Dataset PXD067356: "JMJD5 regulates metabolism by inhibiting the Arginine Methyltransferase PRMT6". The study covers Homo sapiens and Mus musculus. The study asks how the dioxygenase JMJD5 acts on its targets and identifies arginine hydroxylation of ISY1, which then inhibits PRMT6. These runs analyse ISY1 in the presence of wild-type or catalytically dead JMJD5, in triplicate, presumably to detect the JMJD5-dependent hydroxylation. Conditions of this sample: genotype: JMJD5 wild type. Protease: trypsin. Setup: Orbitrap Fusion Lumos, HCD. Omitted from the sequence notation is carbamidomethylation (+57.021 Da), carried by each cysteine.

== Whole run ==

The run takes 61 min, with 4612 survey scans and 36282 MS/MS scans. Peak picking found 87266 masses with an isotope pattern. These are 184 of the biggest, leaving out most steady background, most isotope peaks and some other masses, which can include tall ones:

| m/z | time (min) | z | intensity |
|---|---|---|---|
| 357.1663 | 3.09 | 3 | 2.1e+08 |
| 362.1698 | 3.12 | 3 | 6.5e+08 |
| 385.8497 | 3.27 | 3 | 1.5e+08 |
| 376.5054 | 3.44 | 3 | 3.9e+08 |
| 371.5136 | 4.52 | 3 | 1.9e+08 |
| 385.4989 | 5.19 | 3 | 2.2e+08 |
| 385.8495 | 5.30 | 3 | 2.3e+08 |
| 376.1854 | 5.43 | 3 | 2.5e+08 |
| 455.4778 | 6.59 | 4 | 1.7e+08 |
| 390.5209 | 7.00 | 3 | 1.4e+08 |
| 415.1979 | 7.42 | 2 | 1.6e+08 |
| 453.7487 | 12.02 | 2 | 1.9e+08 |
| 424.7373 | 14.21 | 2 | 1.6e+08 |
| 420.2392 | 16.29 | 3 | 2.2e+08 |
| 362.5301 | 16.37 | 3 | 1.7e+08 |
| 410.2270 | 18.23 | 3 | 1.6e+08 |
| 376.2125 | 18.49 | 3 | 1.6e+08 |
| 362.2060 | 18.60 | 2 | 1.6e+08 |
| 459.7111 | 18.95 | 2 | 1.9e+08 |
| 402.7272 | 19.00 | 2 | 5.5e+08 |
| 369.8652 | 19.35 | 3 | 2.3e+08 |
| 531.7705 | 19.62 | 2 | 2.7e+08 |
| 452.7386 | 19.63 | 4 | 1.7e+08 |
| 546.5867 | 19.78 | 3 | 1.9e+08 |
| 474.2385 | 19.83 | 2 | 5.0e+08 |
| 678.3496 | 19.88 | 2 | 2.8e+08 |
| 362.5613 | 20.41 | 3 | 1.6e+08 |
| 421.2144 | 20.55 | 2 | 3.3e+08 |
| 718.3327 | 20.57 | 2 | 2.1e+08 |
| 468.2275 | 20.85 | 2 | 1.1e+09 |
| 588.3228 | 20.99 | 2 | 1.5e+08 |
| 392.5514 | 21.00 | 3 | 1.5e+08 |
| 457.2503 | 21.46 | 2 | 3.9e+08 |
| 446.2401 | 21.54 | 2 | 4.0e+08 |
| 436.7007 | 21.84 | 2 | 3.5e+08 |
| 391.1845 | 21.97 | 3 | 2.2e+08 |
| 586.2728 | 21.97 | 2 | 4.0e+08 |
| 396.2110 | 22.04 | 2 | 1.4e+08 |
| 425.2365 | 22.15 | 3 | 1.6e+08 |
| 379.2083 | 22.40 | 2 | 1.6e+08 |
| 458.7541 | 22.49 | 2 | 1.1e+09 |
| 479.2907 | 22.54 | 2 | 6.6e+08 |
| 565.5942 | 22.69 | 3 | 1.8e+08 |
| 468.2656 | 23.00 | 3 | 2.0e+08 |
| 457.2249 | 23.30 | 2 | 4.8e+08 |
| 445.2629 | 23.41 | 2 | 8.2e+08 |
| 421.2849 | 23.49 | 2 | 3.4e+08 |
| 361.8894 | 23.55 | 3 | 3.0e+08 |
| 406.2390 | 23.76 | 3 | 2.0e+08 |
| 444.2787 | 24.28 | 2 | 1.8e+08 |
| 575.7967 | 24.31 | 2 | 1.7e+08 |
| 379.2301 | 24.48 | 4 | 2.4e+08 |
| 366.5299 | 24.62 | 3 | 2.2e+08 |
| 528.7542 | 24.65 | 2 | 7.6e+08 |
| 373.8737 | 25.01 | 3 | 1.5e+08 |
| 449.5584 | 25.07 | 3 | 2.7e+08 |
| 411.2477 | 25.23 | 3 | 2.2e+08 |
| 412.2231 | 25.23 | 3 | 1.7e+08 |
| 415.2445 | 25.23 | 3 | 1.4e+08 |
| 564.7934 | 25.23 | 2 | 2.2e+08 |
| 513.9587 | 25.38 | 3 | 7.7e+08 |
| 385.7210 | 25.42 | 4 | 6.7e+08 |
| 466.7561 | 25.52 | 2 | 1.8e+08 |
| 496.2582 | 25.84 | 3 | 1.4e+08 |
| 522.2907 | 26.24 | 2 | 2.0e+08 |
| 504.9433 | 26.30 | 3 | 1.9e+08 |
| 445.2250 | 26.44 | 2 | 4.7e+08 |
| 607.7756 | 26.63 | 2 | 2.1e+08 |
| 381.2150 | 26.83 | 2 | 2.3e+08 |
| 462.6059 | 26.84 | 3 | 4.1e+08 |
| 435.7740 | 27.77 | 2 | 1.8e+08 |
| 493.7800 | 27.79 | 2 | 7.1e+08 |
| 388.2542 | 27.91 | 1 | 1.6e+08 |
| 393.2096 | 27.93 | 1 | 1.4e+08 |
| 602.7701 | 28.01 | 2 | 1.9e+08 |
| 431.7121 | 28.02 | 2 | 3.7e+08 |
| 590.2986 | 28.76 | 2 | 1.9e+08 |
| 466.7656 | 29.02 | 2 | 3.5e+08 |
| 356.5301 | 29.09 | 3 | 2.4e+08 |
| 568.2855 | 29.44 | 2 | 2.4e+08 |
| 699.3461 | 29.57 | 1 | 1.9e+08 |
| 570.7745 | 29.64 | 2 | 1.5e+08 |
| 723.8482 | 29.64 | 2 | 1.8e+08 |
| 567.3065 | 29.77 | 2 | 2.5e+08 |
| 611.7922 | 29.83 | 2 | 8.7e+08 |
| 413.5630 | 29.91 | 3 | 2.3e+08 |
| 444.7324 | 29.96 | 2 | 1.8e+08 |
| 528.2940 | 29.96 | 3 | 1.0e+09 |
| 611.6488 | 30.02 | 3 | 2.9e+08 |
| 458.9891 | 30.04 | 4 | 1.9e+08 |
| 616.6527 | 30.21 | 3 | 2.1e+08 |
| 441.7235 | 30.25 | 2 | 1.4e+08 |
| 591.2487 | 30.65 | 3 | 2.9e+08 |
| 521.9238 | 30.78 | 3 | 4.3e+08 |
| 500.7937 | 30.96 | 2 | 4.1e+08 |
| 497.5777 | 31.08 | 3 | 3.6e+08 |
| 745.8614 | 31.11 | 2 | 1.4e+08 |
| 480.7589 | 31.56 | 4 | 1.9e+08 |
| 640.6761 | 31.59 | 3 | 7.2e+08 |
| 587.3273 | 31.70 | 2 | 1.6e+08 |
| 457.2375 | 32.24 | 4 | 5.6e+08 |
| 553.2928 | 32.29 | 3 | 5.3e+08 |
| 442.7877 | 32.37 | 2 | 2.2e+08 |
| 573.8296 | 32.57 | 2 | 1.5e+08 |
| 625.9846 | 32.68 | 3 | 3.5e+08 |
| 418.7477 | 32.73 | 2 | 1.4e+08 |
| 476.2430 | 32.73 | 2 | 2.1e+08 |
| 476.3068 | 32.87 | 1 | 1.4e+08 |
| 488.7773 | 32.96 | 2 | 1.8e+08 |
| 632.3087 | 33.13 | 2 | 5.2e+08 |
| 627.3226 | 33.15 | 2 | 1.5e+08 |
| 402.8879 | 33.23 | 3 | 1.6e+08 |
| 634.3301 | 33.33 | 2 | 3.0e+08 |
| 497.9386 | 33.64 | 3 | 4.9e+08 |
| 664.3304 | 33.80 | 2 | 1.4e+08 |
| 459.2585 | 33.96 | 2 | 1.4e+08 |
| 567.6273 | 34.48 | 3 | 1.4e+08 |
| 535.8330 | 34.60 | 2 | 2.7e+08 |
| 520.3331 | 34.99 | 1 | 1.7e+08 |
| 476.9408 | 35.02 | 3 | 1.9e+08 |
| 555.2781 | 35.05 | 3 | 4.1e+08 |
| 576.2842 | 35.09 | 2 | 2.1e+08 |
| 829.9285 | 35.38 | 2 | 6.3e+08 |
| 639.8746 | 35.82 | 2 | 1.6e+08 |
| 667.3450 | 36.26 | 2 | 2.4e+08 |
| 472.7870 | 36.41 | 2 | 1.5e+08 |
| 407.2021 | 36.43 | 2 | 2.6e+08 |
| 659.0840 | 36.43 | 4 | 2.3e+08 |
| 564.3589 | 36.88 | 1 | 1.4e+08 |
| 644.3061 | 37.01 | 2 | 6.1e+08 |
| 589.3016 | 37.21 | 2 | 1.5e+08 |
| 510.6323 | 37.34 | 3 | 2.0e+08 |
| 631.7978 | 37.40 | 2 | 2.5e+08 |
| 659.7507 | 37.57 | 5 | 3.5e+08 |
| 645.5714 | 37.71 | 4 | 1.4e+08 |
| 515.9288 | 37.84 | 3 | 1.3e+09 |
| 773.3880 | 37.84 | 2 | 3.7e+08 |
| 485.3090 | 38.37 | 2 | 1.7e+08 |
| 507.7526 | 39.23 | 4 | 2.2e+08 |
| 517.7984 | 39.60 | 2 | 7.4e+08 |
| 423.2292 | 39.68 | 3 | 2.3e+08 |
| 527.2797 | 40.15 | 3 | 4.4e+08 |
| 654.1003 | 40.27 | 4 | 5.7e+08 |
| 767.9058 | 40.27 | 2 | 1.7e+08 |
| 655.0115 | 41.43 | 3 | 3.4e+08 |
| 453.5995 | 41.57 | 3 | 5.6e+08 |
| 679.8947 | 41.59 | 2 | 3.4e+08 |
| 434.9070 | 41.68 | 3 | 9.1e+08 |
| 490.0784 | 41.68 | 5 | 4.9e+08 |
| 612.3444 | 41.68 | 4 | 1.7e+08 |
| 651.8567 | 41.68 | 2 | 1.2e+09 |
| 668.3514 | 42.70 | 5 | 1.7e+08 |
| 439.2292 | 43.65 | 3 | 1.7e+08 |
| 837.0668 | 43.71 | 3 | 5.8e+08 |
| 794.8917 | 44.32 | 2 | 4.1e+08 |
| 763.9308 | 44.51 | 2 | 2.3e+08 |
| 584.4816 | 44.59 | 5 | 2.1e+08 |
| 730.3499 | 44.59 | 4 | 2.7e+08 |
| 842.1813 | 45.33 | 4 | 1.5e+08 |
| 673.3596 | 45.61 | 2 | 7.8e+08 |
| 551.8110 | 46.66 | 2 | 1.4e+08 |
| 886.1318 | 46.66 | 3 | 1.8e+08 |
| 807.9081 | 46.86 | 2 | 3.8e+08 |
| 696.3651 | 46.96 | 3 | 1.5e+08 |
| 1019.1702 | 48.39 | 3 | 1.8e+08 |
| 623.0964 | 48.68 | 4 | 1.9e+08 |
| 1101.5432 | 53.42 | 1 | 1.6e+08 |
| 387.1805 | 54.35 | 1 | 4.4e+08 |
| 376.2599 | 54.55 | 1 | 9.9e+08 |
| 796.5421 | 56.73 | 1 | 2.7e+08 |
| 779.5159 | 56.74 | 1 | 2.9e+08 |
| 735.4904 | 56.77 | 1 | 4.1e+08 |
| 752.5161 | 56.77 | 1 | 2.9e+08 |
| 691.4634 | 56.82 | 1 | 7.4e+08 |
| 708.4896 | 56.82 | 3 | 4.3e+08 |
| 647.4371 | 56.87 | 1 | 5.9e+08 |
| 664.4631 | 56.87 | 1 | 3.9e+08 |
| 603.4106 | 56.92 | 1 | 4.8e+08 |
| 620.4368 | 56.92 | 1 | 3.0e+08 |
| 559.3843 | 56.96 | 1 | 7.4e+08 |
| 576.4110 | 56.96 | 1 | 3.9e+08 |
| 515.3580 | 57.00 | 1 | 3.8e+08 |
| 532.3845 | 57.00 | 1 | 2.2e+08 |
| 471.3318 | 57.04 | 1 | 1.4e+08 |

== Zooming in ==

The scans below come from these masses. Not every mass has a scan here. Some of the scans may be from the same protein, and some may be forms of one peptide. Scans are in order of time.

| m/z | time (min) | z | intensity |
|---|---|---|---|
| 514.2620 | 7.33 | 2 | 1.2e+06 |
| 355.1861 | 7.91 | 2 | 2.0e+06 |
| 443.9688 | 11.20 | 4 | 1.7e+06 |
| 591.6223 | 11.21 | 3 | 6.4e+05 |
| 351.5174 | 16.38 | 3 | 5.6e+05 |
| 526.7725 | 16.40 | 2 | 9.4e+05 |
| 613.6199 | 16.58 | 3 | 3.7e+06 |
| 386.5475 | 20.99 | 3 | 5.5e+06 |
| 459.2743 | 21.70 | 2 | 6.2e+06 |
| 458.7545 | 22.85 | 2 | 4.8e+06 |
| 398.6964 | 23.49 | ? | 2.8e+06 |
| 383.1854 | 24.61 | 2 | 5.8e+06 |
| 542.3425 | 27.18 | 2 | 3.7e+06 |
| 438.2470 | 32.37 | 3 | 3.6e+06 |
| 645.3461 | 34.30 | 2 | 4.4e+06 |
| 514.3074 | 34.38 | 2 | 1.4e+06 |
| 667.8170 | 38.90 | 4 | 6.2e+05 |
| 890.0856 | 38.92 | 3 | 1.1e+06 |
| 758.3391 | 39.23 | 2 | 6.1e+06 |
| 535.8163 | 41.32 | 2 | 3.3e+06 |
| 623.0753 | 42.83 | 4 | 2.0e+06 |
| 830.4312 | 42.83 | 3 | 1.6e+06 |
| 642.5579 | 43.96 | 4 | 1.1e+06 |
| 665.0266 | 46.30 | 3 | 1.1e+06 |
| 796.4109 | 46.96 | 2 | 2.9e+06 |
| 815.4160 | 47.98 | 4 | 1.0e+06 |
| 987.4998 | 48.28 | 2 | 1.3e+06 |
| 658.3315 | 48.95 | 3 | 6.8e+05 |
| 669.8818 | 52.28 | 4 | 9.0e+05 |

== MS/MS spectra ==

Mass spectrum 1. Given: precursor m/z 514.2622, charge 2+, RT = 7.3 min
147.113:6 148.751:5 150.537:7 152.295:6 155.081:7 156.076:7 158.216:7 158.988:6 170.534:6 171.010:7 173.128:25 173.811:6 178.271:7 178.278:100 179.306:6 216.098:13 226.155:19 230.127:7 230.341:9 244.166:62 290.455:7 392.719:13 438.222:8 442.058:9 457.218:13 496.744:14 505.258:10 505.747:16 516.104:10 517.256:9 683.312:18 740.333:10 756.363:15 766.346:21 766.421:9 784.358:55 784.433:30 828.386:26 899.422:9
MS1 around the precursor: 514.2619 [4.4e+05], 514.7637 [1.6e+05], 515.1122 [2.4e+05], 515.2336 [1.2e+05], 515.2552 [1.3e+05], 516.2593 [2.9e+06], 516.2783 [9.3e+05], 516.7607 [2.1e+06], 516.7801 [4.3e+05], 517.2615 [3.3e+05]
Potential peptides:
* NEGRPETPK (confidence 98%)
Ions assigned: [(147.11, "y1 +K"), (244.17, "y2 +P"), (784.43, "y7"), (392.72, "y7(2+)"), (457.22, "b4"), (683.31, "b6 +PE"), (784.36, "b7 +T"), (226.16, "y2-18"), (766.42, "y7-18"), (766.35, "b7-18"), (216.10, "a2"), (756.36, "a7"), (505.26, "p-18(2+)"), (505.75, "p-17(2+)")]

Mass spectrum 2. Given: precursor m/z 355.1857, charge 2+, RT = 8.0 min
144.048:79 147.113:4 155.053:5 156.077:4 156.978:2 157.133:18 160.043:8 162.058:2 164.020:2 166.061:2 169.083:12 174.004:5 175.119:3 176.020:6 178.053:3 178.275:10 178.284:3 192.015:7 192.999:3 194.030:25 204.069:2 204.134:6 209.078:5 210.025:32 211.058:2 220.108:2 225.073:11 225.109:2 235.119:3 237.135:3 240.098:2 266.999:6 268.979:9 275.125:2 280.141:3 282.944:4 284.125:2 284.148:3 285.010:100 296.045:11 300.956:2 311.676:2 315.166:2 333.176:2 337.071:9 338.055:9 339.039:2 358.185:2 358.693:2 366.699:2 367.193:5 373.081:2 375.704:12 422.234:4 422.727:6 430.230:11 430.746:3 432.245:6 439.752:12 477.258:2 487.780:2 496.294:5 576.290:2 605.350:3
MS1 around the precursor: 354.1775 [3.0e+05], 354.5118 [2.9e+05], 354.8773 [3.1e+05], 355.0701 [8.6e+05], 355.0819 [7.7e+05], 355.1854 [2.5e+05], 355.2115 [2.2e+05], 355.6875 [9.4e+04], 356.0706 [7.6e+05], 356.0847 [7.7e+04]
Potential peptides: no confident match

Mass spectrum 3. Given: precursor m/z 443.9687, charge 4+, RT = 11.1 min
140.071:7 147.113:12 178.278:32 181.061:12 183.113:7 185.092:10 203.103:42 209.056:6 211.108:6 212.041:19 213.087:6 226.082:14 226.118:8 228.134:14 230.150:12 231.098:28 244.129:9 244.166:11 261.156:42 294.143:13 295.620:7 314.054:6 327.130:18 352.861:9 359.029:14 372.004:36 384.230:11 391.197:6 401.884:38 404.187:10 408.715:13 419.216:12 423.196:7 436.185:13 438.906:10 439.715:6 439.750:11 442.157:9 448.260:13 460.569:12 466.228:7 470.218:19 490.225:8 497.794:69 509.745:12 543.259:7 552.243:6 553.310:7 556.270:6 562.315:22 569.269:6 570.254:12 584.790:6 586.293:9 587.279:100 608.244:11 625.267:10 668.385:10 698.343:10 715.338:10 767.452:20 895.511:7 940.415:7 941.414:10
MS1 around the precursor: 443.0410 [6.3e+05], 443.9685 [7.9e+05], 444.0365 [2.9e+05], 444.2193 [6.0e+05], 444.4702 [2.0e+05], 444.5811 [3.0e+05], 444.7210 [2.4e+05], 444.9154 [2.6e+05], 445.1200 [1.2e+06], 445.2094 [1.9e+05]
Potential peptides:
* QNENRLSDTKPNDNK (confidence 99%)
Ions assigned: [(147.11, "y1 +K"), (261.16, "y2 +N"), (490.23, "y4 +ND"), (587.28, "y5 +P"), (294.14, "y5(2+)"), (408.72, "y7(2+) +TK"), (466.23, "y8(2+) +D"), (509.75, "y9(2+) +S"), (244.13, "y2-17"), (569.27, "y5-18"), (570.25, "y5-17"), (698.34, "y6-17"), (226.08, "b2-17"), (625.27, "b5-17"), (940.42, "b8-17"), (470.22, "b8-18(2+)"), (584.79, "b10-18(2+)"), (439.72, "p-17(4+)"), (327.13, "int(PND)")]

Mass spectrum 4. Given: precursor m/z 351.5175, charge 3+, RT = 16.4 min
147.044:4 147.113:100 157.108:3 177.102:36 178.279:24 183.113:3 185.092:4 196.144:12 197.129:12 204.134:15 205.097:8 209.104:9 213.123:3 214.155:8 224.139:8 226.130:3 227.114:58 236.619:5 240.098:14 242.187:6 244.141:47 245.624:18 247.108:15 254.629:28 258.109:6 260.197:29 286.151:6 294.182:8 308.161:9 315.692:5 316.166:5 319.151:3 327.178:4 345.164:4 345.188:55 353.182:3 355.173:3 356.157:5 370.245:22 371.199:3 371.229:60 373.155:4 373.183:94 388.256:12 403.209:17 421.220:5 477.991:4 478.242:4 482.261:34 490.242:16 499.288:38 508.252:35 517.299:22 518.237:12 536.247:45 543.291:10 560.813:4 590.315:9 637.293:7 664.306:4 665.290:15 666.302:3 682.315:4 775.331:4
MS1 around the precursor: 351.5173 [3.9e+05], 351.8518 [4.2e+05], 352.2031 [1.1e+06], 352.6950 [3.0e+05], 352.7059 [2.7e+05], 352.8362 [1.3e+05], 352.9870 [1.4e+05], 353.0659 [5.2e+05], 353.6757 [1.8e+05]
Potential peptides:
* SREYEQLK (confidence 99%)
Ions assigned: [(147.11, "y1 +K"), (260.20, "y2 +L"), (388.26, "y3 +Q"), (517.30, "y4 +E"), (244.14, "b2 +SR"), (373.18, "b3 +E"), (536.25, "b4 +Y"), (665.29, "b5 +E"), (242.19, "y2-18"), (370.25, "y3-18"), (371.23, "y3-17"), (499.29, "y4-18"), (226.13, "b2-18"), (227.11, "b2-17"), (355.17, "b3-18"), (356.16, "b3-17"), (518.24, "b4-18"), (775.33, "b6-18"), (345.19, "a3"), (508.25, "a4"), (637.29, "a5"), (240.10, "int(EQ-18)"), (258.11, "int(EQ)"), (286.15, "int(RE)")]

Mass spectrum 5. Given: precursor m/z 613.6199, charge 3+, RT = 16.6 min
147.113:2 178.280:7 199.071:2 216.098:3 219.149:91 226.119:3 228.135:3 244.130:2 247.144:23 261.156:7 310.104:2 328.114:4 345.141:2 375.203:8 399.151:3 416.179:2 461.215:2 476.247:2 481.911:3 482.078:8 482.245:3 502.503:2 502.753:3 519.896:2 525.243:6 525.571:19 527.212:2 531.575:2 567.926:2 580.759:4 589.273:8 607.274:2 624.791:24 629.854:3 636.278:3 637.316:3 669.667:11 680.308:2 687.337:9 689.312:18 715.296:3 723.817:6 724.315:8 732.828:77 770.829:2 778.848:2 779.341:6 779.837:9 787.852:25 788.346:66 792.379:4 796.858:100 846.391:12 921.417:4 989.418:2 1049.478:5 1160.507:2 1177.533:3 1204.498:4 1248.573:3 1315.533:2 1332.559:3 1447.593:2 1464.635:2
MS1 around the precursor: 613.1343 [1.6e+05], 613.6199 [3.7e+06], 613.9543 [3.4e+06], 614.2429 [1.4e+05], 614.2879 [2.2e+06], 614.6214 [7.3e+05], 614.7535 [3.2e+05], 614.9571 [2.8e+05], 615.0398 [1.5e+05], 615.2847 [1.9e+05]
Potential peptides:
* FVQSEAQQERCSQNK (confidence 99%)
Ions assigned: [(147.11, "y1 +K"), (261.16, "y2 +N"), (476.25, "y4 +SQ"), (636.28, "y5 +C"), (792.38, "y6 +R"), (921.42, "y7 +E"), (461.22, "y7(2+)"), (1049.48, "y8 +Q"), (525.24, "y8(2+)"), (1177.53, "y9 +Q"), (589.27, "y9(2+)"), (1248.57, "y10 +A"), (624.79, "y10(2+)"), (689.31, "y11(2+) +E"), (732.83, "y12(2+) +S"), (796.86, "y13(2+) +Q"), (531.58, "y13(3+)"), (846.39, "y14(2+) +V"), (247.14, "b2 +FV"), (375.20, "b3 +Q"), (244.13, "y2-17"), (1160.51, "y9-17"), (580.76, "y9-17(2+)"), (680.31, "y11-18(2+)"), (723.82, "y12-18(2+)"), (724.32, "y12-17(2+)"), (787.85, "y13-18(2+)"), (788.35, "y13-17(2+)"), (219.15, "a2"), (216.10, "int(QS)"), (228.14, "int(VQ)"), (345.14, "int(QSE)"), (416.18, "int(QSEA)")]

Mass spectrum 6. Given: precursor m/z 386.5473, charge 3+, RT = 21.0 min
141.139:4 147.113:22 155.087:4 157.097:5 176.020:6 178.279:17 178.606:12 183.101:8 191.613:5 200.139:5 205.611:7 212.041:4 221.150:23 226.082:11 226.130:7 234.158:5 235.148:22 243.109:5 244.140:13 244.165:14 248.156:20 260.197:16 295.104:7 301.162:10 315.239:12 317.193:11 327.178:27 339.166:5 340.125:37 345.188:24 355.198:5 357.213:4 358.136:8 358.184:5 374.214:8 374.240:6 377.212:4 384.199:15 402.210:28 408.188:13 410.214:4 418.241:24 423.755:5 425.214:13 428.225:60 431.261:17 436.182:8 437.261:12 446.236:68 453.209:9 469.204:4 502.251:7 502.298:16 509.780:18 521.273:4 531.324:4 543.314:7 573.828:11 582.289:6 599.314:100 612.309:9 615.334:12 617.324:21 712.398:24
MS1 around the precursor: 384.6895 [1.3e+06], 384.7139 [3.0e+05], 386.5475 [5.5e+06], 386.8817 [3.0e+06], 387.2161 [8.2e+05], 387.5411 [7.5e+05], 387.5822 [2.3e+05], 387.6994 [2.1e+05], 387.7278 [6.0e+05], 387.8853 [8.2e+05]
Potential peptides:
* RSTTLD[-18.0106]AGNIK (confidence 80%)
* RSTT[-18.0106]LDAGNIK (confidence 10%)
* none of these (confidence 10%)
The fragments leave the site open.
Ions assigned for the first candidate: [(147.11, "y1 +K"), (260.20, "y2 +I"), (374.24, "y3 +N"), (431.26, "y4 +G"), (502.30, "y5 +A"), (599.31, "y6 +D[-18.0106]"), (712.40, "y7 +L"), (244.14, "b2 +RS"), (345.19, "b3 +T"), (446.24, "b4 +T"), (357.21, "y3-17"), (582.29, "y6-17"), (226.13, "b2-18"), (327.18, "b3-18"), (428.23, "b4-18"), (317.19, "a3"), (418.24, "a4"), (226.08, "int(D[-18.0106]AG)"), (243.11, "int(AGN)"), (339.17, "int(LD[-18.0106]AG)"), (340.13, "int(D[-18.0106]AGN)")]

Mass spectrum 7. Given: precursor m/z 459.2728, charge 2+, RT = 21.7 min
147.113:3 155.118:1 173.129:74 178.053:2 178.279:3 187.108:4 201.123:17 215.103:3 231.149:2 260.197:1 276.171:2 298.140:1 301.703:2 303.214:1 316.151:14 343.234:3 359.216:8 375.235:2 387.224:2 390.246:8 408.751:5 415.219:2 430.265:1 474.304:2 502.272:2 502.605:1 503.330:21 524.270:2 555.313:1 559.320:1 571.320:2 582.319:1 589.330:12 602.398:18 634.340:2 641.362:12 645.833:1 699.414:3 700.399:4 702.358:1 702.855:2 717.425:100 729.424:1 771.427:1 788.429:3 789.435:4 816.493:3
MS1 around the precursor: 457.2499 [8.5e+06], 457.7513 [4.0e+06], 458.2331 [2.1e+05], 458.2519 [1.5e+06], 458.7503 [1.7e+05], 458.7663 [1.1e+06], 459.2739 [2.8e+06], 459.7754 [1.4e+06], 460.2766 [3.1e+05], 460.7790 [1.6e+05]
Potential peptides:
* TVDVLSRK (confidence 99%)
Ions assigned: [(147.11, "y1 +K"), (303.21, "y2 +R"), (390.25, "y3 +S"), (503.33, "y4 +L"), (602.40, "y5 +V"), (301.70, "y5(2+)"), (717.43, "y6 +D"), (359.22, "y6(2+)"), (816.49, "y7 +V"), (408.75, "y7(2+)"), (201.12, "b2 +TV"), (316.15, "b3 +D"), (415.22, "b4 +V"), (699.41, "y6-18"), (700.40, "y6-17"), (298.14, "b3-18"), (173.13, "a2"), (387.22, "a4"), (187.11, "int(VD-28)"), (215.10, "int(VD)")]

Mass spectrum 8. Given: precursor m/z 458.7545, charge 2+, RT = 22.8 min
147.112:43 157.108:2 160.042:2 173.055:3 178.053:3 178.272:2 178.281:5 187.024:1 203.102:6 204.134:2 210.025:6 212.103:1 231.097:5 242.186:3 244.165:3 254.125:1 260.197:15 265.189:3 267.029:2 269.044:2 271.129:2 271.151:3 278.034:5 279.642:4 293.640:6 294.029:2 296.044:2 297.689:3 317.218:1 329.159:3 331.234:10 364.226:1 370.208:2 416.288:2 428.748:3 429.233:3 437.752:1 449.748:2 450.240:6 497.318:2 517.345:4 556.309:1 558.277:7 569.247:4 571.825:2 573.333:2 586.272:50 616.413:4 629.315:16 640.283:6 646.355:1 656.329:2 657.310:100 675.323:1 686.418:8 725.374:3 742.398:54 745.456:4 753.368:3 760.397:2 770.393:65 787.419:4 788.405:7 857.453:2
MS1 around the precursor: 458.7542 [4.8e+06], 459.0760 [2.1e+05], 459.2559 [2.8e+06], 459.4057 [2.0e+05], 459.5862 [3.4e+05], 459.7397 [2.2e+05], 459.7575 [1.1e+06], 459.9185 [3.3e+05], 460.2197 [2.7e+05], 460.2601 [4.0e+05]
Potential peptides:
* RNWEALK (confidence 98%)
Ions assigned: [(147.11, "y1 +K"), (260.20, "y2 +L"), (331.23, "y3 +A"), (646.36, "y5 +WE"), (760.40, "y6 +N"), (271.15, "b2 +RN"), (586.27, "b4 +WE"), (293.64, "b4(2+)"), (657.31, "b5 +A"), (329.16, "b5(2+)"), (770.39, "b6 +L"), (242.19, "y2-18"), (254.13, "b2-17"), (569.25, "b4-17"), (640.28, "b5-17"), (753.37, "b6-17"), (429.23, "a3"), (558.28, "a4"), (629.32, "a5"), (742.40, "a6"), (449.75, "p-18(2+)"), (450.24, "p-17(2+)")]

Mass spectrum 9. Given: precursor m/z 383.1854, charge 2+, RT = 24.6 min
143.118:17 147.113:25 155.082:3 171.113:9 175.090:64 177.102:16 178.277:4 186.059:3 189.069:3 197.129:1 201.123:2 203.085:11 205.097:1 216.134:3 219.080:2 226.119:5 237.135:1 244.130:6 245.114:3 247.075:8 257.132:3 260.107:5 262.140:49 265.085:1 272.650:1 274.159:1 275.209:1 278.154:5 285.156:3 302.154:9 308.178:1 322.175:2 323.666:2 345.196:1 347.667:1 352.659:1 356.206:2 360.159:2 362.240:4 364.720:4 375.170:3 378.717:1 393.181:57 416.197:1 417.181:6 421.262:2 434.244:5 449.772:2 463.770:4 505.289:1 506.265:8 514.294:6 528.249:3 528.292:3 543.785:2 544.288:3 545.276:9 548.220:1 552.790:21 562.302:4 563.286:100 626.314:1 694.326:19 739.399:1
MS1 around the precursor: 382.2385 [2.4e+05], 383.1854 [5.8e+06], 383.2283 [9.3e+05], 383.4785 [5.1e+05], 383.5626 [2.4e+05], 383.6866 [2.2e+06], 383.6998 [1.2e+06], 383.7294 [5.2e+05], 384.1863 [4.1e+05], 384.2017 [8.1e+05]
Potential peptides:
* AMGIMDK (confidence 99%)
Ions assigned: [(147.11, "y1 +K"), (262.14, "y2 +D"), (393.18, "y3 +M"), (506.27, "y4 +I"), (563.29, "y5 +G"), (694.33, "y6 +M"), (347.67, "y6(2+)"), (203.09, "b2 +AM"), (260.11, "b3 +G"), (244.13, "y2-18"), (245.11, "y2-17"), (375.17, "y3-18"), (545.28, "y5-18"), (175.09, "a2"), (143.12, "int(GI-28)"), (171.11, "int(GI)"), (189.07, "int(MG)"), (219.08, "int(MD-28)"), (247.08, "int(MD)"), (302.15, "int(MGI)"), (360.16, "int(IMD)"), (417.18, "int(GIMD)")]

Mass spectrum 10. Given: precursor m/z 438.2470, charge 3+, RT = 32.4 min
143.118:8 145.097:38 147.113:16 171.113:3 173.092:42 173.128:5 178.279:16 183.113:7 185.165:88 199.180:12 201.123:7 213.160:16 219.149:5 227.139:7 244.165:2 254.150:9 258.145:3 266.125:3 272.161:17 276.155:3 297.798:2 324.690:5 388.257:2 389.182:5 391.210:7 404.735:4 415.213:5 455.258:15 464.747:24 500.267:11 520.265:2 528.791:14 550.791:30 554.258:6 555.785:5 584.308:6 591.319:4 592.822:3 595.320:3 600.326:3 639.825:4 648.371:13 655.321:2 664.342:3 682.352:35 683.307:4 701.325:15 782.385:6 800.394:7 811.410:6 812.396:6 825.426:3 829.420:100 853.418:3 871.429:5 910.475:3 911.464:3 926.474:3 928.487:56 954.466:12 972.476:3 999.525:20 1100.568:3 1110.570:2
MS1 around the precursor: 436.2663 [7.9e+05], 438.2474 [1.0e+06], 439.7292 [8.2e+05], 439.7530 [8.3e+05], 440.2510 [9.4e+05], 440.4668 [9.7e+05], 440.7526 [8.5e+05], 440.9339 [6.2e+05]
Potential peptides:
* LVTAVFSRYEK (confidence 99%)
Ions assigned: [(147.11, "y1 +K"), (276.16, "y2 +E"), (595.32, "y4 +RY"), (682.35, "y5 +S"), (829.42, "y6 +F"), (415.21, "y6(2+)"), (928.49, "y7 +V"), (464.75, "y7(2+)"), (999.53, "y8 +A"), (500.27, "y8(2+)"), (1100.57, "y9 +T"), (550.79, "y9(2+)"), (600.33, "y10(2+) +V"), (213.16, "b2 +LV"), (258.15, "y2-18"), (664.34, "y5-18"), (811.41, "y6-18"), (812.40, "y6-17"), (910.48, "y7-18"), (911.46, "y7-17"), (591.32, "y10-18(2+)"), (185.17, "a2"), (143.12, "int(AV-28)"), (145.10, "int(TA-28)"), (171.11, "int(AV)"), (173.09, "int(TA)"), (173.13, "int(VT-28)"), (183.11, "int(VT-18)"), (201.12, "int(VT)"), (254.15, "int(VTA-18)"), (272.16, "int(VTA)"), (391.21, "int(FSR)")]

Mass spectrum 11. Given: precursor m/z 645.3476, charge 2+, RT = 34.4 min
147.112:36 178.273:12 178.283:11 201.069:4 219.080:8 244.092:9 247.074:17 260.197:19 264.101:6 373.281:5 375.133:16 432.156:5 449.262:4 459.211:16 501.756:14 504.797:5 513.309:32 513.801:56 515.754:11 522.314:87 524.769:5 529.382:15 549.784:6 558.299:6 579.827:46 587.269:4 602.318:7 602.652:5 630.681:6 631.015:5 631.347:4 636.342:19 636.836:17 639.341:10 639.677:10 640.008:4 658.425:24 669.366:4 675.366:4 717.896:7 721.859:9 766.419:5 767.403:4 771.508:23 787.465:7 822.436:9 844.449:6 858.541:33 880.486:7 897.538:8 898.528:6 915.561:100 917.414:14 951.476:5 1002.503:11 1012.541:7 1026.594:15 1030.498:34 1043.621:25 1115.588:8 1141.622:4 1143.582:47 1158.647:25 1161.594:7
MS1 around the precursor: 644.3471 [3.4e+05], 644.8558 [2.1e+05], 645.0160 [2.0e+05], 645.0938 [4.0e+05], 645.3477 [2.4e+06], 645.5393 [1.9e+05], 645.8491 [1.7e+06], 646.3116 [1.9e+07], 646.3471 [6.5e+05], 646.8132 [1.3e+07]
Potential peptides:
* MDQGSIERILK (confidence 99%)
Ions assigned: [(147.11, "y1 +K"), (260.20, "y2 +L"), (373.28, "y3 +I"), (529.38, "y4 +R"), (658.43, "y5 +E"), (771.51, "y6 +I"), (858.54, "y7 +S"), (915.56, "y8 +G"), (1043.62, "y9 +Q"), (522.31, "y9(2+)"), (1158.65, "y10 +D"), (579.83, "y10(2+)"), (247.07, "b2 +MD"), (375.13, "b3 +Q"), (432.16, "b4 +G"), (917.41, "b8"), (459.21, "b8(2+)"), (1030.50, "b9 +I"), (515.75, "b9(2+)"), (1143.58, "b10 +L"), (898.53, "y8-17"), (1026.59, "y9-17"), (513.31, "y9-18(2+)"), (513.80, "y9-17(2+)"), (1141.62, "y10-17"), (219.08, "a2"), (1002.50, "a9"), (1115.59, "a10"), (636.34, "p-18(2+)"), (636.84, "p-17(2+)")]
Likely co-fragmented peptide: GEGPEFDVNLSK [z=2] - b3 244.09, y6 675.37, y7 822.44, y8 951.48

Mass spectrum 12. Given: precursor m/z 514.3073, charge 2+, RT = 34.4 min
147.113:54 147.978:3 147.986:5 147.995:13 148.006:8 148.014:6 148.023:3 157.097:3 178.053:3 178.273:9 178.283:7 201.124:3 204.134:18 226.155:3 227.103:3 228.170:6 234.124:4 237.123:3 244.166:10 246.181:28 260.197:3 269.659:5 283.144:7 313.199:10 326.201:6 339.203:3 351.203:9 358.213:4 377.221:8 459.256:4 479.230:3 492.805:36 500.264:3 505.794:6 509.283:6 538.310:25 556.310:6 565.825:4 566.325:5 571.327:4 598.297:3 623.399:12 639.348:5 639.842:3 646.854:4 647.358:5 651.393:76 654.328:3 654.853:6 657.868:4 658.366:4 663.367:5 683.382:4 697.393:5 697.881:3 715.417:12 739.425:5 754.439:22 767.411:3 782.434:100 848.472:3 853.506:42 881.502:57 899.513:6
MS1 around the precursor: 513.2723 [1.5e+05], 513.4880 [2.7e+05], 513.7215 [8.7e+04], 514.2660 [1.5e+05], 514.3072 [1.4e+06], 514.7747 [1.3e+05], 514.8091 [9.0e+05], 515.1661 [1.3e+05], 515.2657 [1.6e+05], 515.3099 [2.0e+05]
Potential peptides:
* [+43.0058]-IRPQLMVK (confidence 80%)
* none of these (confidence 20%)
Ions assigned: [(147.11, "y1 +K"), (246.18, "y2 +V"), (377.22, "y3 +M"), (715.42, "y6 +PQL"), (358.21, "y6(2+)"), (157.10, "b1 +[+43.0058]-I"), (313.20, "b2 +R"), (538.31, "b4 +PQ"), (269.66, "b4(2+)"), (651.39, "b5 +L"), (326.20, "b5(2+)"), (782.43, "b6 +M"), (881.50, "b7 +V"), (228.17, "y2-18"), (623.40, "a5"), (754.44, "a6"), (853.51, "a7"), (505.79, "p-17(2+)"), (339.20, "int(PQL)")]

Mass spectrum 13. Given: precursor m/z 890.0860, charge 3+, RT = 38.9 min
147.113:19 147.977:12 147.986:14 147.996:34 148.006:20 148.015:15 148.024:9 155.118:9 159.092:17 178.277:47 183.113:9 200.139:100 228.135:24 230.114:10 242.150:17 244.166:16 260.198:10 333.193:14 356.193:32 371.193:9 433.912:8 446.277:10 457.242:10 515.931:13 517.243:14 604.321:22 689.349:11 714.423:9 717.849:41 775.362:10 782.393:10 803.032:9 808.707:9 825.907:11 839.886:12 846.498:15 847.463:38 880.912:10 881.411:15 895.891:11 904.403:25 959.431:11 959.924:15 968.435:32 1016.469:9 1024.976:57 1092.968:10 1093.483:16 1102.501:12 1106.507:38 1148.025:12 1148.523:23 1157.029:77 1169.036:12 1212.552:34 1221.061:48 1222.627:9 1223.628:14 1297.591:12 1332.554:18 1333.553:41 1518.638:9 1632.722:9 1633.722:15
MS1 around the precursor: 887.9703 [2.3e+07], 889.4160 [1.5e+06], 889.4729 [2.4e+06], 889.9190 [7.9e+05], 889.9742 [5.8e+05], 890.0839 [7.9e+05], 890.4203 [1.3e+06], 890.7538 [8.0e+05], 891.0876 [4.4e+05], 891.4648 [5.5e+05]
Potential peptides:
* NLQTYLQEEDTRMQQADRDWK (confidence 99%)
Ions assigned: [(147.11, "y1 +K"), (333.19, "y2 +W"), (604.32, "y4 +RD"), (717.85, "y11(2+)"), (775.36, "y12(2+) +D"), (839.89, "y13(2+) +E"), (904.40, "y14(2+) +E"), (968.44, "y15(2+) +Q"), (1024.98, "y16(2+) +L"), (1106.51, "y17(2+) +Y"), (1157.03, "y18(2+) +T"), (1221.06, "y19(2+) +Q"), (228.14, "b2 +NL"), (356.19, "b3 +Q"), (457.24, "b4 +T"), (895.89, "y14-17(2+)"), (959.43, "y15-18(2+)"), (959.92, "y15-17(2+)"), (1016.47, "y16-17(2+)"), (1148.03, "y18-18(2+)"), (1148.52, "y18-17(2+)"), (1212.55, "y19-17(2+)"), (1102.50, "b9-17"), (200.14, "a2"), (230.11, "int(QT)"), (242.15, "int(LQ)"), (371.19, "int(LQE)"), (159.09, "Imm-W")]

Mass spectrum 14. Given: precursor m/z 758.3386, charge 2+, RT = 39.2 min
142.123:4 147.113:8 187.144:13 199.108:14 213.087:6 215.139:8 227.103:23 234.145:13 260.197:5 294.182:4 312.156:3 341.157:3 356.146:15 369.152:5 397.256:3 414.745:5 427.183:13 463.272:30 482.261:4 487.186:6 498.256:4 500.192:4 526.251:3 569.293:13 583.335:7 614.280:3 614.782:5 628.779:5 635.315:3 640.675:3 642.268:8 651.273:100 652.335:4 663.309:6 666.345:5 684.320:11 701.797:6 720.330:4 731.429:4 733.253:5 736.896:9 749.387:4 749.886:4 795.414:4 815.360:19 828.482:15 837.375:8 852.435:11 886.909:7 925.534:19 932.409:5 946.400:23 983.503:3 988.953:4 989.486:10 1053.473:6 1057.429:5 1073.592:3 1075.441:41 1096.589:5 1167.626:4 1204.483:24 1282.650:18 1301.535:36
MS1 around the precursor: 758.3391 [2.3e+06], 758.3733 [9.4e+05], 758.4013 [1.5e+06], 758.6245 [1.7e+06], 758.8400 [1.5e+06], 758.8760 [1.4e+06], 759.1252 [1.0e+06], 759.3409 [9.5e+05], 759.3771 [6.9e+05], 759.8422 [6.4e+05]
Potential peptides:
* LTPEEMMDSSTFK (confidence 99%)
Ions assigned: [(147.11, "y1 +K"), (294.18, "y2 +F"), (482.26, "y4 +ST"), (569.29, "y5 +S"), (684.32, "y6 +D"), (815.36, "y7 +M"), (946.40, "y8 +M"), (1075.44, "y9 +E"), (1204.48, "y10 +E"), (1301.54, "y11 +P"), (651.27, "y11(2+)"), (701.80, "y12(2+) +T"), (215.14, "b2 +LT"), (1057.43, "y9-18"), (642.27, "y11-18(2+)"), (187.14, "a2"), (199.11, "int(TP)"), (227.10, "int(PE)"), (356.15, "int(PEE)"), (487.19, "int(PEEM)"), (733.25, "int(PEEMMD)")]

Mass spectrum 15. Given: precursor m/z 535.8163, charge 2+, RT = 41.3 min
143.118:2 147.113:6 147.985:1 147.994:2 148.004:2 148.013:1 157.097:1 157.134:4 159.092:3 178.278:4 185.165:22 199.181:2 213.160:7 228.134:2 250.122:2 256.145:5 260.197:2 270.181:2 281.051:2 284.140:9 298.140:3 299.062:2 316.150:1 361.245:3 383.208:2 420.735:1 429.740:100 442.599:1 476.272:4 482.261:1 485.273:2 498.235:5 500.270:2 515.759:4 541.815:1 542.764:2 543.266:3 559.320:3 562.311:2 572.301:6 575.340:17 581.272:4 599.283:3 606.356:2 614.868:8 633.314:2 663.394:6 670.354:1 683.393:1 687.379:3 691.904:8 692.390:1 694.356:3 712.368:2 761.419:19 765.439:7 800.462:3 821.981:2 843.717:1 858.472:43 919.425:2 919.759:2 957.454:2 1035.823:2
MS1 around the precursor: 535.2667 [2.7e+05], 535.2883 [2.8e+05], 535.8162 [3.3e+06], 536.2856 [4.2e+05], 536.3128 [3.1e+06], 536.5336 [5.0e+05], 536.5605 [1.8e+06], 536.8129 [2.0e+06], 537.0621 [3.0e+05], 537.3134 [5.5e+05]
Potential peptides:
* LVPWVDTIK (confidence 99%)
Ions assigned: [(147.11, "y1 +K"), (260.20, "y2 +I"), (361.25, "y3 +T"), (476.27, "y4 +D"), (575.34, "y5 +V"), (761.42, "y6 +W"), (858.47, "y7 +P"), (429.74, "y7(2+)"), (213.16, "b2 +LV"), (420.74, "y7-18(2+)"), (185.17, "a2"), (256.15, "int(PW-28)"), (284.14, "int(PW)"), (298.14, "int(VDT-18)"), (316.15, "int(VDT)"), (383.21, "int(VPW)"), (498.24, "int(PWVD)"), (599.28, "int(PWVDT)"), (712.37, "int(PWVDTI)"), (159.09, "Imm-W")]

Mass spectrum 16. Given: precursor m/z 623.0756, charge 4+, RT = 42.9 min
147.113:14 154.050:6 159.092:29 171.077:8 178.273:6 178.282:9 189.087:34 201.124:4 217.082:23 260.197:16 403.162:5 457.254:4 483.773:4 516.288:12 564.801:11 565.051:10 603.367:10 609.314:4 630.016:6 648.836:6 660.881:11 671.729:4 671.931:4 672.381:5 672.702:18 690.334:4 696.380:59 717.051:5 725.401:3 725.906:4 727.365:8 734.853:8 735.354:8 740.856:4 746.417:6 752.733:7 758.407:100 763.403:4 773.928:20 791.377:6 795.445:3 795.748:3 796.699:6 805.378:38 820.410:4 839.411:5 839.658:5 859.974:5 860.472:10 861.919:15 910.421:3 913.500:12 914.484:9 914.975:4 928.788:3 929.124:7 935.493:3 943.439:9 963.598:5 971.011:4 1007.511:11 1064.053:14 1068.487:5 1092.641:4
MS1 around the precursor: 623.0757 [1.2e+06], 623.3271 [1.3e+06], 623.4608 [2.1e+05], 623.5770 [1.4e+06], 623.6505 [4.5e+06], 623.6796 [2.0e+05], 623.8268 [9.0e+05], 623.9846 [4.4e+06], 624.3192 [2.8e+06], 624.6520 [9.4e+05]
Potential peptides:
* SEWAQRANPEDLEFIRSTVLK (confidence 99%)
Ions assigned: [(147.11, "y1 +K"), (260.20, "y2 +L"), (963.60, "y8"), (1092.64, "y9 +E"), (603.37, "y10(2+) +L"), (660.88, "y11(2+) +D"), (725.40, "y12(2+) +E"), (773.93, "y13(2+) +P"), (516.29, "y13(3+)"), (630.02, "y16(3+) +RAN"), (672.70, "y17(3+) +Q"), (696.38, "y18(3+) +A"), (758.41, "y19(3+) +W"), (217.08, "b2 +SE"), (403.16, "b3 +W"), (943.44, "b8"), (189.09, "a2"), (201.12, "int(TV)"), (159.09, "Imm-W"), (725.91, "y12(2+) 13C")]

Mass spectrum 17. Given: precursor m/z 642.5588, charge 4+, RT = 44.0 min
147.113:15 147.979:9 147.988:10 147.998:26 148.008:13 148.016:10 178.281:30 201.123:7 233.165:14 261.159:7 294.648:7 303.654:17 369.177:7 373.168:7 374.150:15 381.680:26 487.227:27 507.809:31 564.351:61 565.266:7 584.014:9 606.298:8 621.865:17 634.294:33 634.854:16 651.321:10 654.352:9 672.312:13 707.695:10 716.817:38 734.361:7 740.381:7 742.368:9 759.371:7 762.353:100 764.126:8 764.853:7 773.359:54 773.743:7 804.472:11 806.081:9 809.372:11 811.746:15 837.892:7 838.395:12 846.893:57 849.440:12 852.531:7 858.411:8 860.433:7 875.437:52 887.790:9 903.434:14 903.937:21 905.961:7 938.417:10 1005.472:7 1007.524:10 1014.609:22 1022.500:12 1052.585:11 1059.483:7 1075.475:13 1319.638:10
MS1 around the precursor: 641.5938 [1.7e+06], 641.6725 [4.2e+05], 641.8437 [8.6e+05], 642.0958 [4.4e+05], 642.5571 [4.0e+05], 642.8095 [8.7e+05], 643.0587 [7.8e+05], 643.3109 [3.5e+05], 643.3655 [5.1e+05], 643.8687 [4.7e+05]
Potential peptides:
* NRESFQIFLDELHEHGQLHSM (confidence 99%)
Ions assigned: [(374.15, "y3 +HSM"), (672.31, "y6 +GQL"), (809.37, "y7 +H"), (938.42, "y8 +E"), (1075.48, "y9 +H"), (716.82, "y12(2+) +DEL"), (773.36, "y13(2+) +L"), (846.89, "y14(2+) +F"), (903.43, "y15(2+) +I"), (487.23, "b4"), (634.29, "b5 +F"), (762.35, "b6 +Q"), (381.68, "b6(2+)"), (875.44, "b7 +I"), (1022.50, "b8 +F"), (764.85, "y13-17(2+)"), (837.89, "y14-18(2+)"), (373.17, "b6-17(2+)"), (858.41, "b7-17"), (1005.47, "b8-17"), (606.30, "a5"), (734.36, "a6"), (233.17, "int(IF-28)"), (261.16, "int(IF)"), (838.40, "y14-18(2+) 13C"), (903.94, "y15(2+) 13C")]

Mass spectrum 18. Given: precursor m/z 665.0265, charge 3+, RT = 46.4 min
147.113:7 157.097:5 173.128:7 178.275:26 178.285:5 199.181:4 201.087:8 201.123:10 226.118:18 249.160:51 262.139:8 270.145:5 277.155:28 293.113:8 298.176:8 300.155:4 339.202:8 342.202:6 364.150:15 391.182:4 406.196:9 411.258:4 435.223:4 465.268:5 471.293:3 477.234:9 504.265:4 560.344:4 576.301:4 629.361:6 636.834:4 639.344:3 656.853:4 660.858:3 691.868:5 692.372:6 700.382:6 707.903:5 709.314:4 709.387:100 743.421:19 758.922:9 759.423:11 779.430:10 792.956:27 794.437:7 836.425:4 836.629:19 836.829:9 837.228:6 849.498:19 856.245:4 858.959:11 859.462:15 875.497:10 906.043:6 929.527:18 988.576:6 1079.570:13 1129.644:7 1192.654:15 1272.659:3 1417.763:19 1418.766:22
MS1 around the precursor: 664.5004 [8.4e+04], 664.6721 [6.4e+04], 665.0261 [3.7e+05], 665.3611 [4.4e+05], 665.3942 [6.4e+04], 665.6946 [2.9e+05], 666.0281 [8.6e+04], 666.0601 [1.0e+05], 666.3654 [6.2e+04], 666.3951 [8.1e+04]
Potential peptides:
* LYEAVPQLSNVFKIEDK (confidence 99%)
Ions assigned: [(147.11, "y1 +K"), (262.14, "y2 +D"), (391.18, "y3 +E"), (504.27, "y4 +I"), (779.43, "y6 +FK"), (1079.57, "y9 +SNV"), (1192.65, "y10 +L"), (660.86, "y11(2+) +Q"), (1417.76, "y12 +P"), (709.39, "y12(2+)"), (758.92, "y13(2+) +V"), (794.44, "y14(2+) +A"), (858.96, "y15(2+) +E"), (277.16, "b2 +LY"), (406.20, "b3 +E"), (477.23, "b4 +A"), (576.30, "b5 +V"), (700.38, "y12-18(2+)"), (249.16, "a2"), (173.13, "int(LS-28)"), (201.09, "int(EA)"), (201.12, "int(LS)"), (226.12, "int(PQ)"), (293.11, "int(YE)"), (300.16, "int(EAV)"), (339.20, "int(PQL)"), (364.15, "int(YEA)"), (639.34, "int(PQLSNV)"), (759.42, "y13(2+) 13C"), (859.46, "y15(2+) 13C"), (1418.77, "y12 13C")]

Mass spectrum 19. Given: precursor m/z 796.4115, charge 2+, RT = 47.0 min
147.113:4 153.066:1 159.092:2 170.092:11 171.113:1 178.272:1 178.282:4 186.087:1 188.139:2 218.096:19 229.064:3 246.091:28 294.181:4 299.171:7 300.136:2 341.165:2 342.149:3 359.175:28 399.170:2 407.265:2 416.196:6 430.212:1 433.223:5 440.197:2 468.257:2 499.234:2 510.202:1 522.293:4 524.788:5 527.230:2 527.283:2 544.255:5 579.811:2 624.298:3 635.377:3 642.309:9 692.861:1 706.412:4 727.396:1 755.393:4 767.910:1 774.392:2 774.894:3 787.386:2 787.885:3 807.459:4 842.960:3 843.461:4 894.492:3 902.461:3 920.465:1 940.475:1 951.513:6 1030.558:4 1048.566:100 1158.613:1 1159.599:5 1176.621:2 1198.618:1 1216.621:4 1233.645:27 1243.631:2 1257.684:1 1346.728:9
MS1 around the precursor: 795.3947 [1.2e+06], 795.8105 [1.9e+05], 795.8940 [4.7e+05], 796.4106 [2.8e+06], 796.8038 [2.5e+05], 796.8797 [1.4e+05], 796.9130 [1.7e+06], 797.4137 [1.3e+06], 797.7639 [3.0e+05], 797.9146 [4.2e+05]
Potential peptides:
* NMLGQPGSTALDLFK (confidence 99%)
Ions assigned: [(147.11, "y1 +K"), (294.18, "y2 +F"), (407.27, "y3 +L"), (522.29, "y4 +D"), (635.38, "y5 +L"), (706.41, "y6 +A"), (807.46, "y7 +T"), (894.49, "y8 +S"), (951.51, "y9 +G"), (1048.57, "y10 +P"), (524.79, "y10(2+)"), (1176.62, "y11 +Q"), (1233.65, "y12 +G"), (1346.73, "y13 +L"), (246.09, "b2 +NM"), (359.18, "b3 +L"), (416.20, "b4 +G"), (544.26, "b5 +Q"), (1030.56, "y10-18"), (1158.61, "y11-18"), (1159.60, "y11-17"), (579.81, "y11-18(2+)"), (1216.62, "y12-17"), (229.06, "b2-17"), (341.17, "b3-18"), (342.15, "b3-17"), (399.17, "b4-17"), (527.23, "b5-17"), (218.10, "a2"), (171.11, "int(LG)"), (186.09, "int(GQ)"), (299.17, "int(LGQ)"), (430.21, "int(MLGQ)"), (527.28, "int(PGSTAL)")]

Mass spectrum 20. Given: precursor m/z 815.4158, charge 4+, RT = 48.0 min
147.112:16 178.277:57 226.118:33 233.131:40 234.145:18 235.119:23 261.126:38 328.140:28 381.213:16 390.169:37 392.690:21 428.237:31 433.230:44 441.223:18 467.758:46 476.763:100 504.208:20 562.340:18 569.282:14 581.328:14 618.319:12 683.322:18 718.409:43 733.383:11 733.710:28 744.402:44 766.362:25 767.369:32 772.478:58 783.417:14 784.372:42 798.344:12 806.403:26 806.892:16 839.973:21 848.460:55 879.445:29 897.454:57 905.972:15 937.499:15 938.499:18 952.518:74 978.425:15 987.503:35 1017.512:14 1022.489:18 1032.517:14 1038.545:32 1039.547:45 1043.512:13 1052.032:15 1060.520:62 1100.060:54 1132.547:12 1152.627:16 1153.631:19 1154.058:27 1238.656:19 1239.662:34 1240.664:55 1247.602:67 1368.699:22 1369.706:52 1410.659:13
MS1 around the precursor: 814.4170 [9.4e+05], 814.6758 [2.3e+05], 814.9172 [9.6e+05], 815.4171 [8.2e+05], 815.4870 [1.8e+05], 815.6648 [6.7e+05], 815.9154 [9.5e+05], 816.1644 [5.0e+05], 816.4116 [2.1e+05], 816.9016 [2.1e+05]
Potential peptides:
* [+43.0058]-FHLQNTLYPQYDPVYRLDPHGGGLLSSK (confidence 85%)
* none of these (confidence 15%)
Ions assigned: [(147.11, "y1 +K"), (234.15, "y2 +S"), (718.41, "y8"), (428.24, "y9(2+) +H"), (952.52, "y10 +P"), (476.76, "y10(2+)"), (848.46, "y16(2+)"), (905.97, "y17(2+) +D"), (987.50, "y18(2+) +Y"), (1100.06, "y20(2+) +PQ"), (733.71, "y20(3+)"), (328.14, "b2 +[+43.0058]-FH"), (441.22, "b3 +L"), (569.28, "b4 +Q"), (683.32, "b5 +N"), (784.37, "b6 +T"), (392.69, "b6(2+)"), (897.45, "b7 +L"), (1060.52, "b8 +Y"), (1154.06, "b18(2+)"), (467.76, "y10-18(2+)"), (766.36, "b6-18"), (879.45, "b7-18"), (1032.52, "a8"), (226.12, "int(PQ)"), (235.12, "int(PH)"), (504.21, "int(PQYD)"), (744.40, "int(PVYRLD)")]

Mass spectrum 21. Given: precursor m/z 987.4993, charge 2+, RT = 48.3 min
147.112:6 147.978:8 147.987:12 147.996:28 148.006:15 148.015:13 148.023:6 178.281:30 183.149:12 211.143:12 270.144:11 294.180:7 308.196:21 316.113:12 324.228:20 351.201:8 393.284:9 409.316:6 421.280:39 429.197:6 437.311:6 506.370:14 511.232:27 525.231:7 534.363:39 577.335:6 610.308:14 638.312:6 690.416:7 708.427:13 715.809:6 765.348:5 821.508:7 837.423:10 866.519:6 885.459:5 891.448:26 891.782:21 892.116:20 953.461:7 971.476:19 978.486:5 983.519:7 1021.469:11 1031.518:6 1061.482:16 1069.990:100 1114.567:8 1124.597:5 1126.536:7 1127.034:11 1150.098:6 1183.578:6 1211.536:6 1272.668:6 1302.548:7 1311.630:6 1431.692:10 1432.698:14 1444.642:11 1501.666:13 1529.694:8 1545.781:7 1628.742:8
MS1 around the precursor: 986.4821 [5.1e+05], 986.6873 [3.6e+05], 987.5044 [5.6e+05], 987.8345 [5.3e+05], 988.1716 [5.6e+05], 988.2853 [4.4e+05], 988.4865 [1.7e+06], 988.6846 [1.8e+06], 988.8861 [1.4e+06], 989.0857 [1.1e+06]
Potential peptides:
* EDALICFEEHIRALEK with an M+1 precursor (confidence 55%)
* none of these (confidence 45%)
Ions assigned: [(147.11, "y1 +K"), (866.52, "y7"), (1124.60, "y9 +EE"), (1431.69, "y11 +CF"), (316.11, "b3 +EDA"), (429.20, "b4 +L"), (1432.70, "y11 13C")]

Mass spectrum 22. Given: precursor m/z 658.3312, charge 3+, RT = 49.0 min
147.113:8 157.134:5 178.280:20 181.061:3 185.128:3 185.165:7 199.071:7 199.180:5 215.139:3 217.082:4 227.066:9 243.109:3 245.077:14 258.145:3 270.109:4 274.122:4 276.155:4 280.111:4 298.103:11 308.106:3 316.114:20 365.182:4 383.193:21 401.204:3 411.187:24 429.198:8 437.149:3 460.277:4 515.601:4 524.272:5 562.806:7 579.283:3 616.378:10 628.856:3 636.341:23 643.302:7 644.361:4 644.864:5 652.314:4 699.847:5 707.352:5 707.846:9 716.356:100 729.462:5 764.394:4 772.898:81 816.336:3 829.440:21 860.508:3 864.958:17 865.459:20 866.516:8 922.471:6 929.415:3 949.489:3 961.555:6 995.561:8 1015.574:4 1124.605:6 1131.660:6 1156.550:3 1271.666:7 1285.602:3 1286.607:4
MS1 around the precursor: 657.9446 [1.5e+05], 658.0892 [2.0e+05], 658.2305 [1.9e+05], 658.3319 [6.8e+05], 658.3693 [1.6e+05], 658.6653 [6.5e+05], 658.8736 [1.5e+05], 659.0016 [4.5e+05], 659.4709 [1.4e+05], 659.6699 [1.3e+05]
Potential peptides:
* EDALICFEEHIRALEK (confidence 99%)
Ions assigned: [(147.11, "y1 +K"), (276.16, "y2 +E"), (460.28, "y4 +AL"), (616.38, "y5 +R"), (729.46, "y6 +I"), (866.52, "y7 +H"), (995.56, "y8 +E"), (1124.61, "y9 +E"), (562.81, "y9(2+)"), (1271.67, "y10 +F"), (636.34, "y10(2+)"), (716.36, "y11(2+) +C"), (772.90, "y12(2+) +I"), (829.44, "y13(2+) +L"), (864.96, "y14(2+) +A"), (922.47, "y15(2+) +D"), (245.08, "b2 +ED"), (316.11, "b3 +A"), (429.20, "b4 +L"), (258.15, "y2-18"), (707.35, "y11-18(2+)"), (707.85, "y11-17(2+)"), (227.07, "b2-18"), (298.10, "b3-18"), (411.19, "b4-18"), (524.27, "b5-18"), (217.08, "a2"), (401.20, "a4"), (157.13, "int(AL-28)"), (185.13, "int(AL)"), (274.12, "int(IC)"), (280.11, "int(CF-28)"), (308.11, "int(CF)"), (437.15, "int(CFE)"), (865.46, "y14(2+) 13C")]

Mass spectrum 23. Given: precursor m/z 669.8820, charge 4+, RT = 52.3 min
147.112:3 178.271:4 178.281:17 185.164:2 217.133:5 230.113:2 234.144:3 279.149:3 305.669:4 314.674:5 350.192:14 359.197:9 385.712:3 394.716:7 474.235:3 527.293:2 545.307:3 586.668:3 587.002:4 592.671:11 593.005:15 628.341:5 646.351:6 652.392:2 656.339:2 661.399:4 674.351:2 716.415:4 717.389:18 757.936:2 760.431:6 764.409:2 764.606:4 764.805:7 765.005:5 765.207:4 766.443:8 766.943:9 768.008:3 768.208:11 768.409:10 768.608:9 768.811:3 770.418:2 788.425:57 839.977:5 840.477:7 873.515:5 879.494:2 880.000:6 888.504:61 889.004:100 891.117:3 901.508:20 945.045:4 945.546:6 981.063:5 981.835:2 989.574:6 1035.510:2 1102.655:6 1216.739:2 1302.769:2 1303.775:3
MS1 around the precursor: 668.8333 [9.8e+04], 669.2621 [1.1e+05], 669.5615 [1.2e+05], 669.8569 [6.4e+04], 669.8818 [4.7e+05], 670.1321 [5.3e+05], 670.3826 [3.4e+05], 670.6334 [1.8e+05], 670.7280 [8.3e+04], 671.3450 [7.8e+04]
Potential peptides:
* RSSLTTAALPFTQSILTQVGRTLSK (confidence 99%)
Ions assigned: [(147.11, "y1 +K"), (234.14, "y2 +S"), (661.40, "y6"), (989.57, "y9 +TQV"), (1102.66, "y10 +L"), (1302.77, "y12 +SI"), (766.44, "y14(2+) +TQ"), (839.98, "y15(2+) +F"), (888.50, "y16(2+) +P"), (592.67, "y16(3+)"), (945.05, "y17(2+) +L"), (545.31, "b5"), (646.35, "b6 +T"), (717.39, "b7 +A"), (359.20, "b7(2+)"), (788.43, "b8 +A"), (394.72, "b8(2+)"), (901.51, "b9 +L"), (757.94, "y14-17(2+)"), (879.49, "y16-18(2+)"), (527.29, "b5-18"), (628.34, "b6-18"), (314.67, "b6-18(2+)"), (350.19, "b7-18(2+)"), (770.42, "b8-18"), (385.71, "b8-18(2+)"), (760.43, "a8"), (873.52, "a9"), (230.11, "int(TQ)"), (474.24, "int(PFTQ)"), (674.35, "int(PFTQSI)"), (593.01, "y16(3+) 13C"), (766.94, "y14(2+) 13C"), (840.48, "y15(2+) 13C"), (889.00, "y16(2+) 13C"), (945.55, "y17(2+) 13C"), (1303.78, "y12 13C")]

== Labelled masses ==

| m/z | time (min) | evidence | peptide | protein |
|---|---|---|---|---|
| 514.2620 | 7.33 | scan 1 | NEGRPETPK | NIPBL |
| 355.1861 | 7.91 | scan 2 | unknown | - |
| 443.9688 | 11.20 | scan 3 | QNENRLSDTKPNDNK | NIPBL |
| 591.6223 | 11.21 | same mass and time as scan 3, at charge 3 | QNENRLSDTKPNDNK | NIPBL |
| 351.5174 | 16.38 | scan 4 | SREYEQLK | TBC1D25 |
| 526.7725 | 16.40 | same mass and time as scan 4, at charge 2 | SREYEQLK | TBC1D25 |
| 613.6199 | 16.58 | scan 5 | FVQSEAQQERCSQNK | CDC7 |
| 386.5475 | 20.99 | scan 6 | RSTTLD[-18.0106]AGNIK (site uncertain) | PRPF40A |
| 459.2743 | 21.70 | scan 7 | TVDVLSRK | CDC7 |
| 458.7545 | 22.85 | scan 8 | RNWEALK | PRPF40A |
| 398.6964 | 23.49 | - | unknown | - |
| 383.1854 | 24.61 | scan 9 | AMGIMDK | NIPBL |
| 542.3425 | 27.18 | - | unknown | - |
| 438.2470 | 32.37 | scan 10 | LVTAVFSRYEK | NIPBL |
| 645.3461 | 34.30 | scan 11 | MDQGSIERILK | NIPBL |
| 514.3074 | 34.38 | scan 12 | [+43.0058]-IRPQLMVK (uncertain) | NIPBL, if the peptide is right |
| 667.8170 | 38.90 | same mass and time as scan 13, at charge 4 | NLQTYLQEEDTRMQQADRDWK | NIPBL |
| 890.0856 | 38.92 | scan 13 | NLQTYLQEEDTRMQQADRDWK | NIPBL |
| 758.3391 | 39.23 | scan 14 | LTPEEMMDSSTFK | NIPBL |
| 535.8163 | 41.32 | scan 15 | LVPWVDTIK | NIPBL |
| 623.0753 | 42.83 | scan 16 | SEWAQRANPEDLEFIRSTVLK | TBC1D25 |
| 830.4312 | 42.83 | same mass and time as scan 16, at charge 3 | SEWAQRANPEDLEFIRSTVLK | TBC1D25 |
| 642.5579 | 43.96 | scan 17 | NRESFQIFLDELHEHGQLHSM | PRPF40A |
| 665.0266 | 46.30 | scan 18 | LYEAVPQLSNVFKIEDK | CDC7 |
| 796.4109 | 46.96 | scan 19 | NMLGQPGSTALDLFK | PRPF40A |
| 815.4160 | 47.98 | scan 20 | [+43.0058]-FHLQNTLYPQYDPVYRLDPHGGGLLSSK | NIPBL |
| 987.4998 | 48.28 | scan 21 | EDALICFEEHIRALEK with an M+1 precursor (uncertain) | PRPF40A, if the peptide is right |
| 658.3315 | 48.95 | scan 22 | EDALICFEEHIRALEK | PRPF40A |
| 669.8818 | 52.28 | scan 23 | RSSLTTAALPFTQSILTQVGRTLSK | TBC1D25 |

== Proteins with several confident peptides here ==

- Scans 1, 3, 9, 10, 11, 13, 14, 15 and 20: 9 peptides of Nipped-B-like protein (NIPBL, Q6KC79). These scans cover residues 673-687, 751-759, 1188-1200, 1250-1256, 1342-1369, 1437-1447, 1629-1639, 2236-2256 and 2759-2767 of its 2804 residues. Scan 12 may belong here too.
- Scans 4, 16 and 23: 3 peptides of TBC1 domain family member 25 (TBC1D25, Q3MII6). These scans cover residues 155-179 and 262-290 of its 688 residues.
- Scans 5, 7 and 18: 3 peptides of Cell division cycle 7-related protein kinase (CDC7, O00311). These scans cover residues 47-63, 213-227 and 313-320 of its 574 residues.
- Scans 6, 8, 17, 19 and 22: 5 peptides of Pre-mRNA-processing factor 40 homolog A (PRPF40A, O75400). These scans cover residues 529-535, 575-590, 610-630, 648-662 and 708-718 of its 957 residues. Scan 21 may belong here too.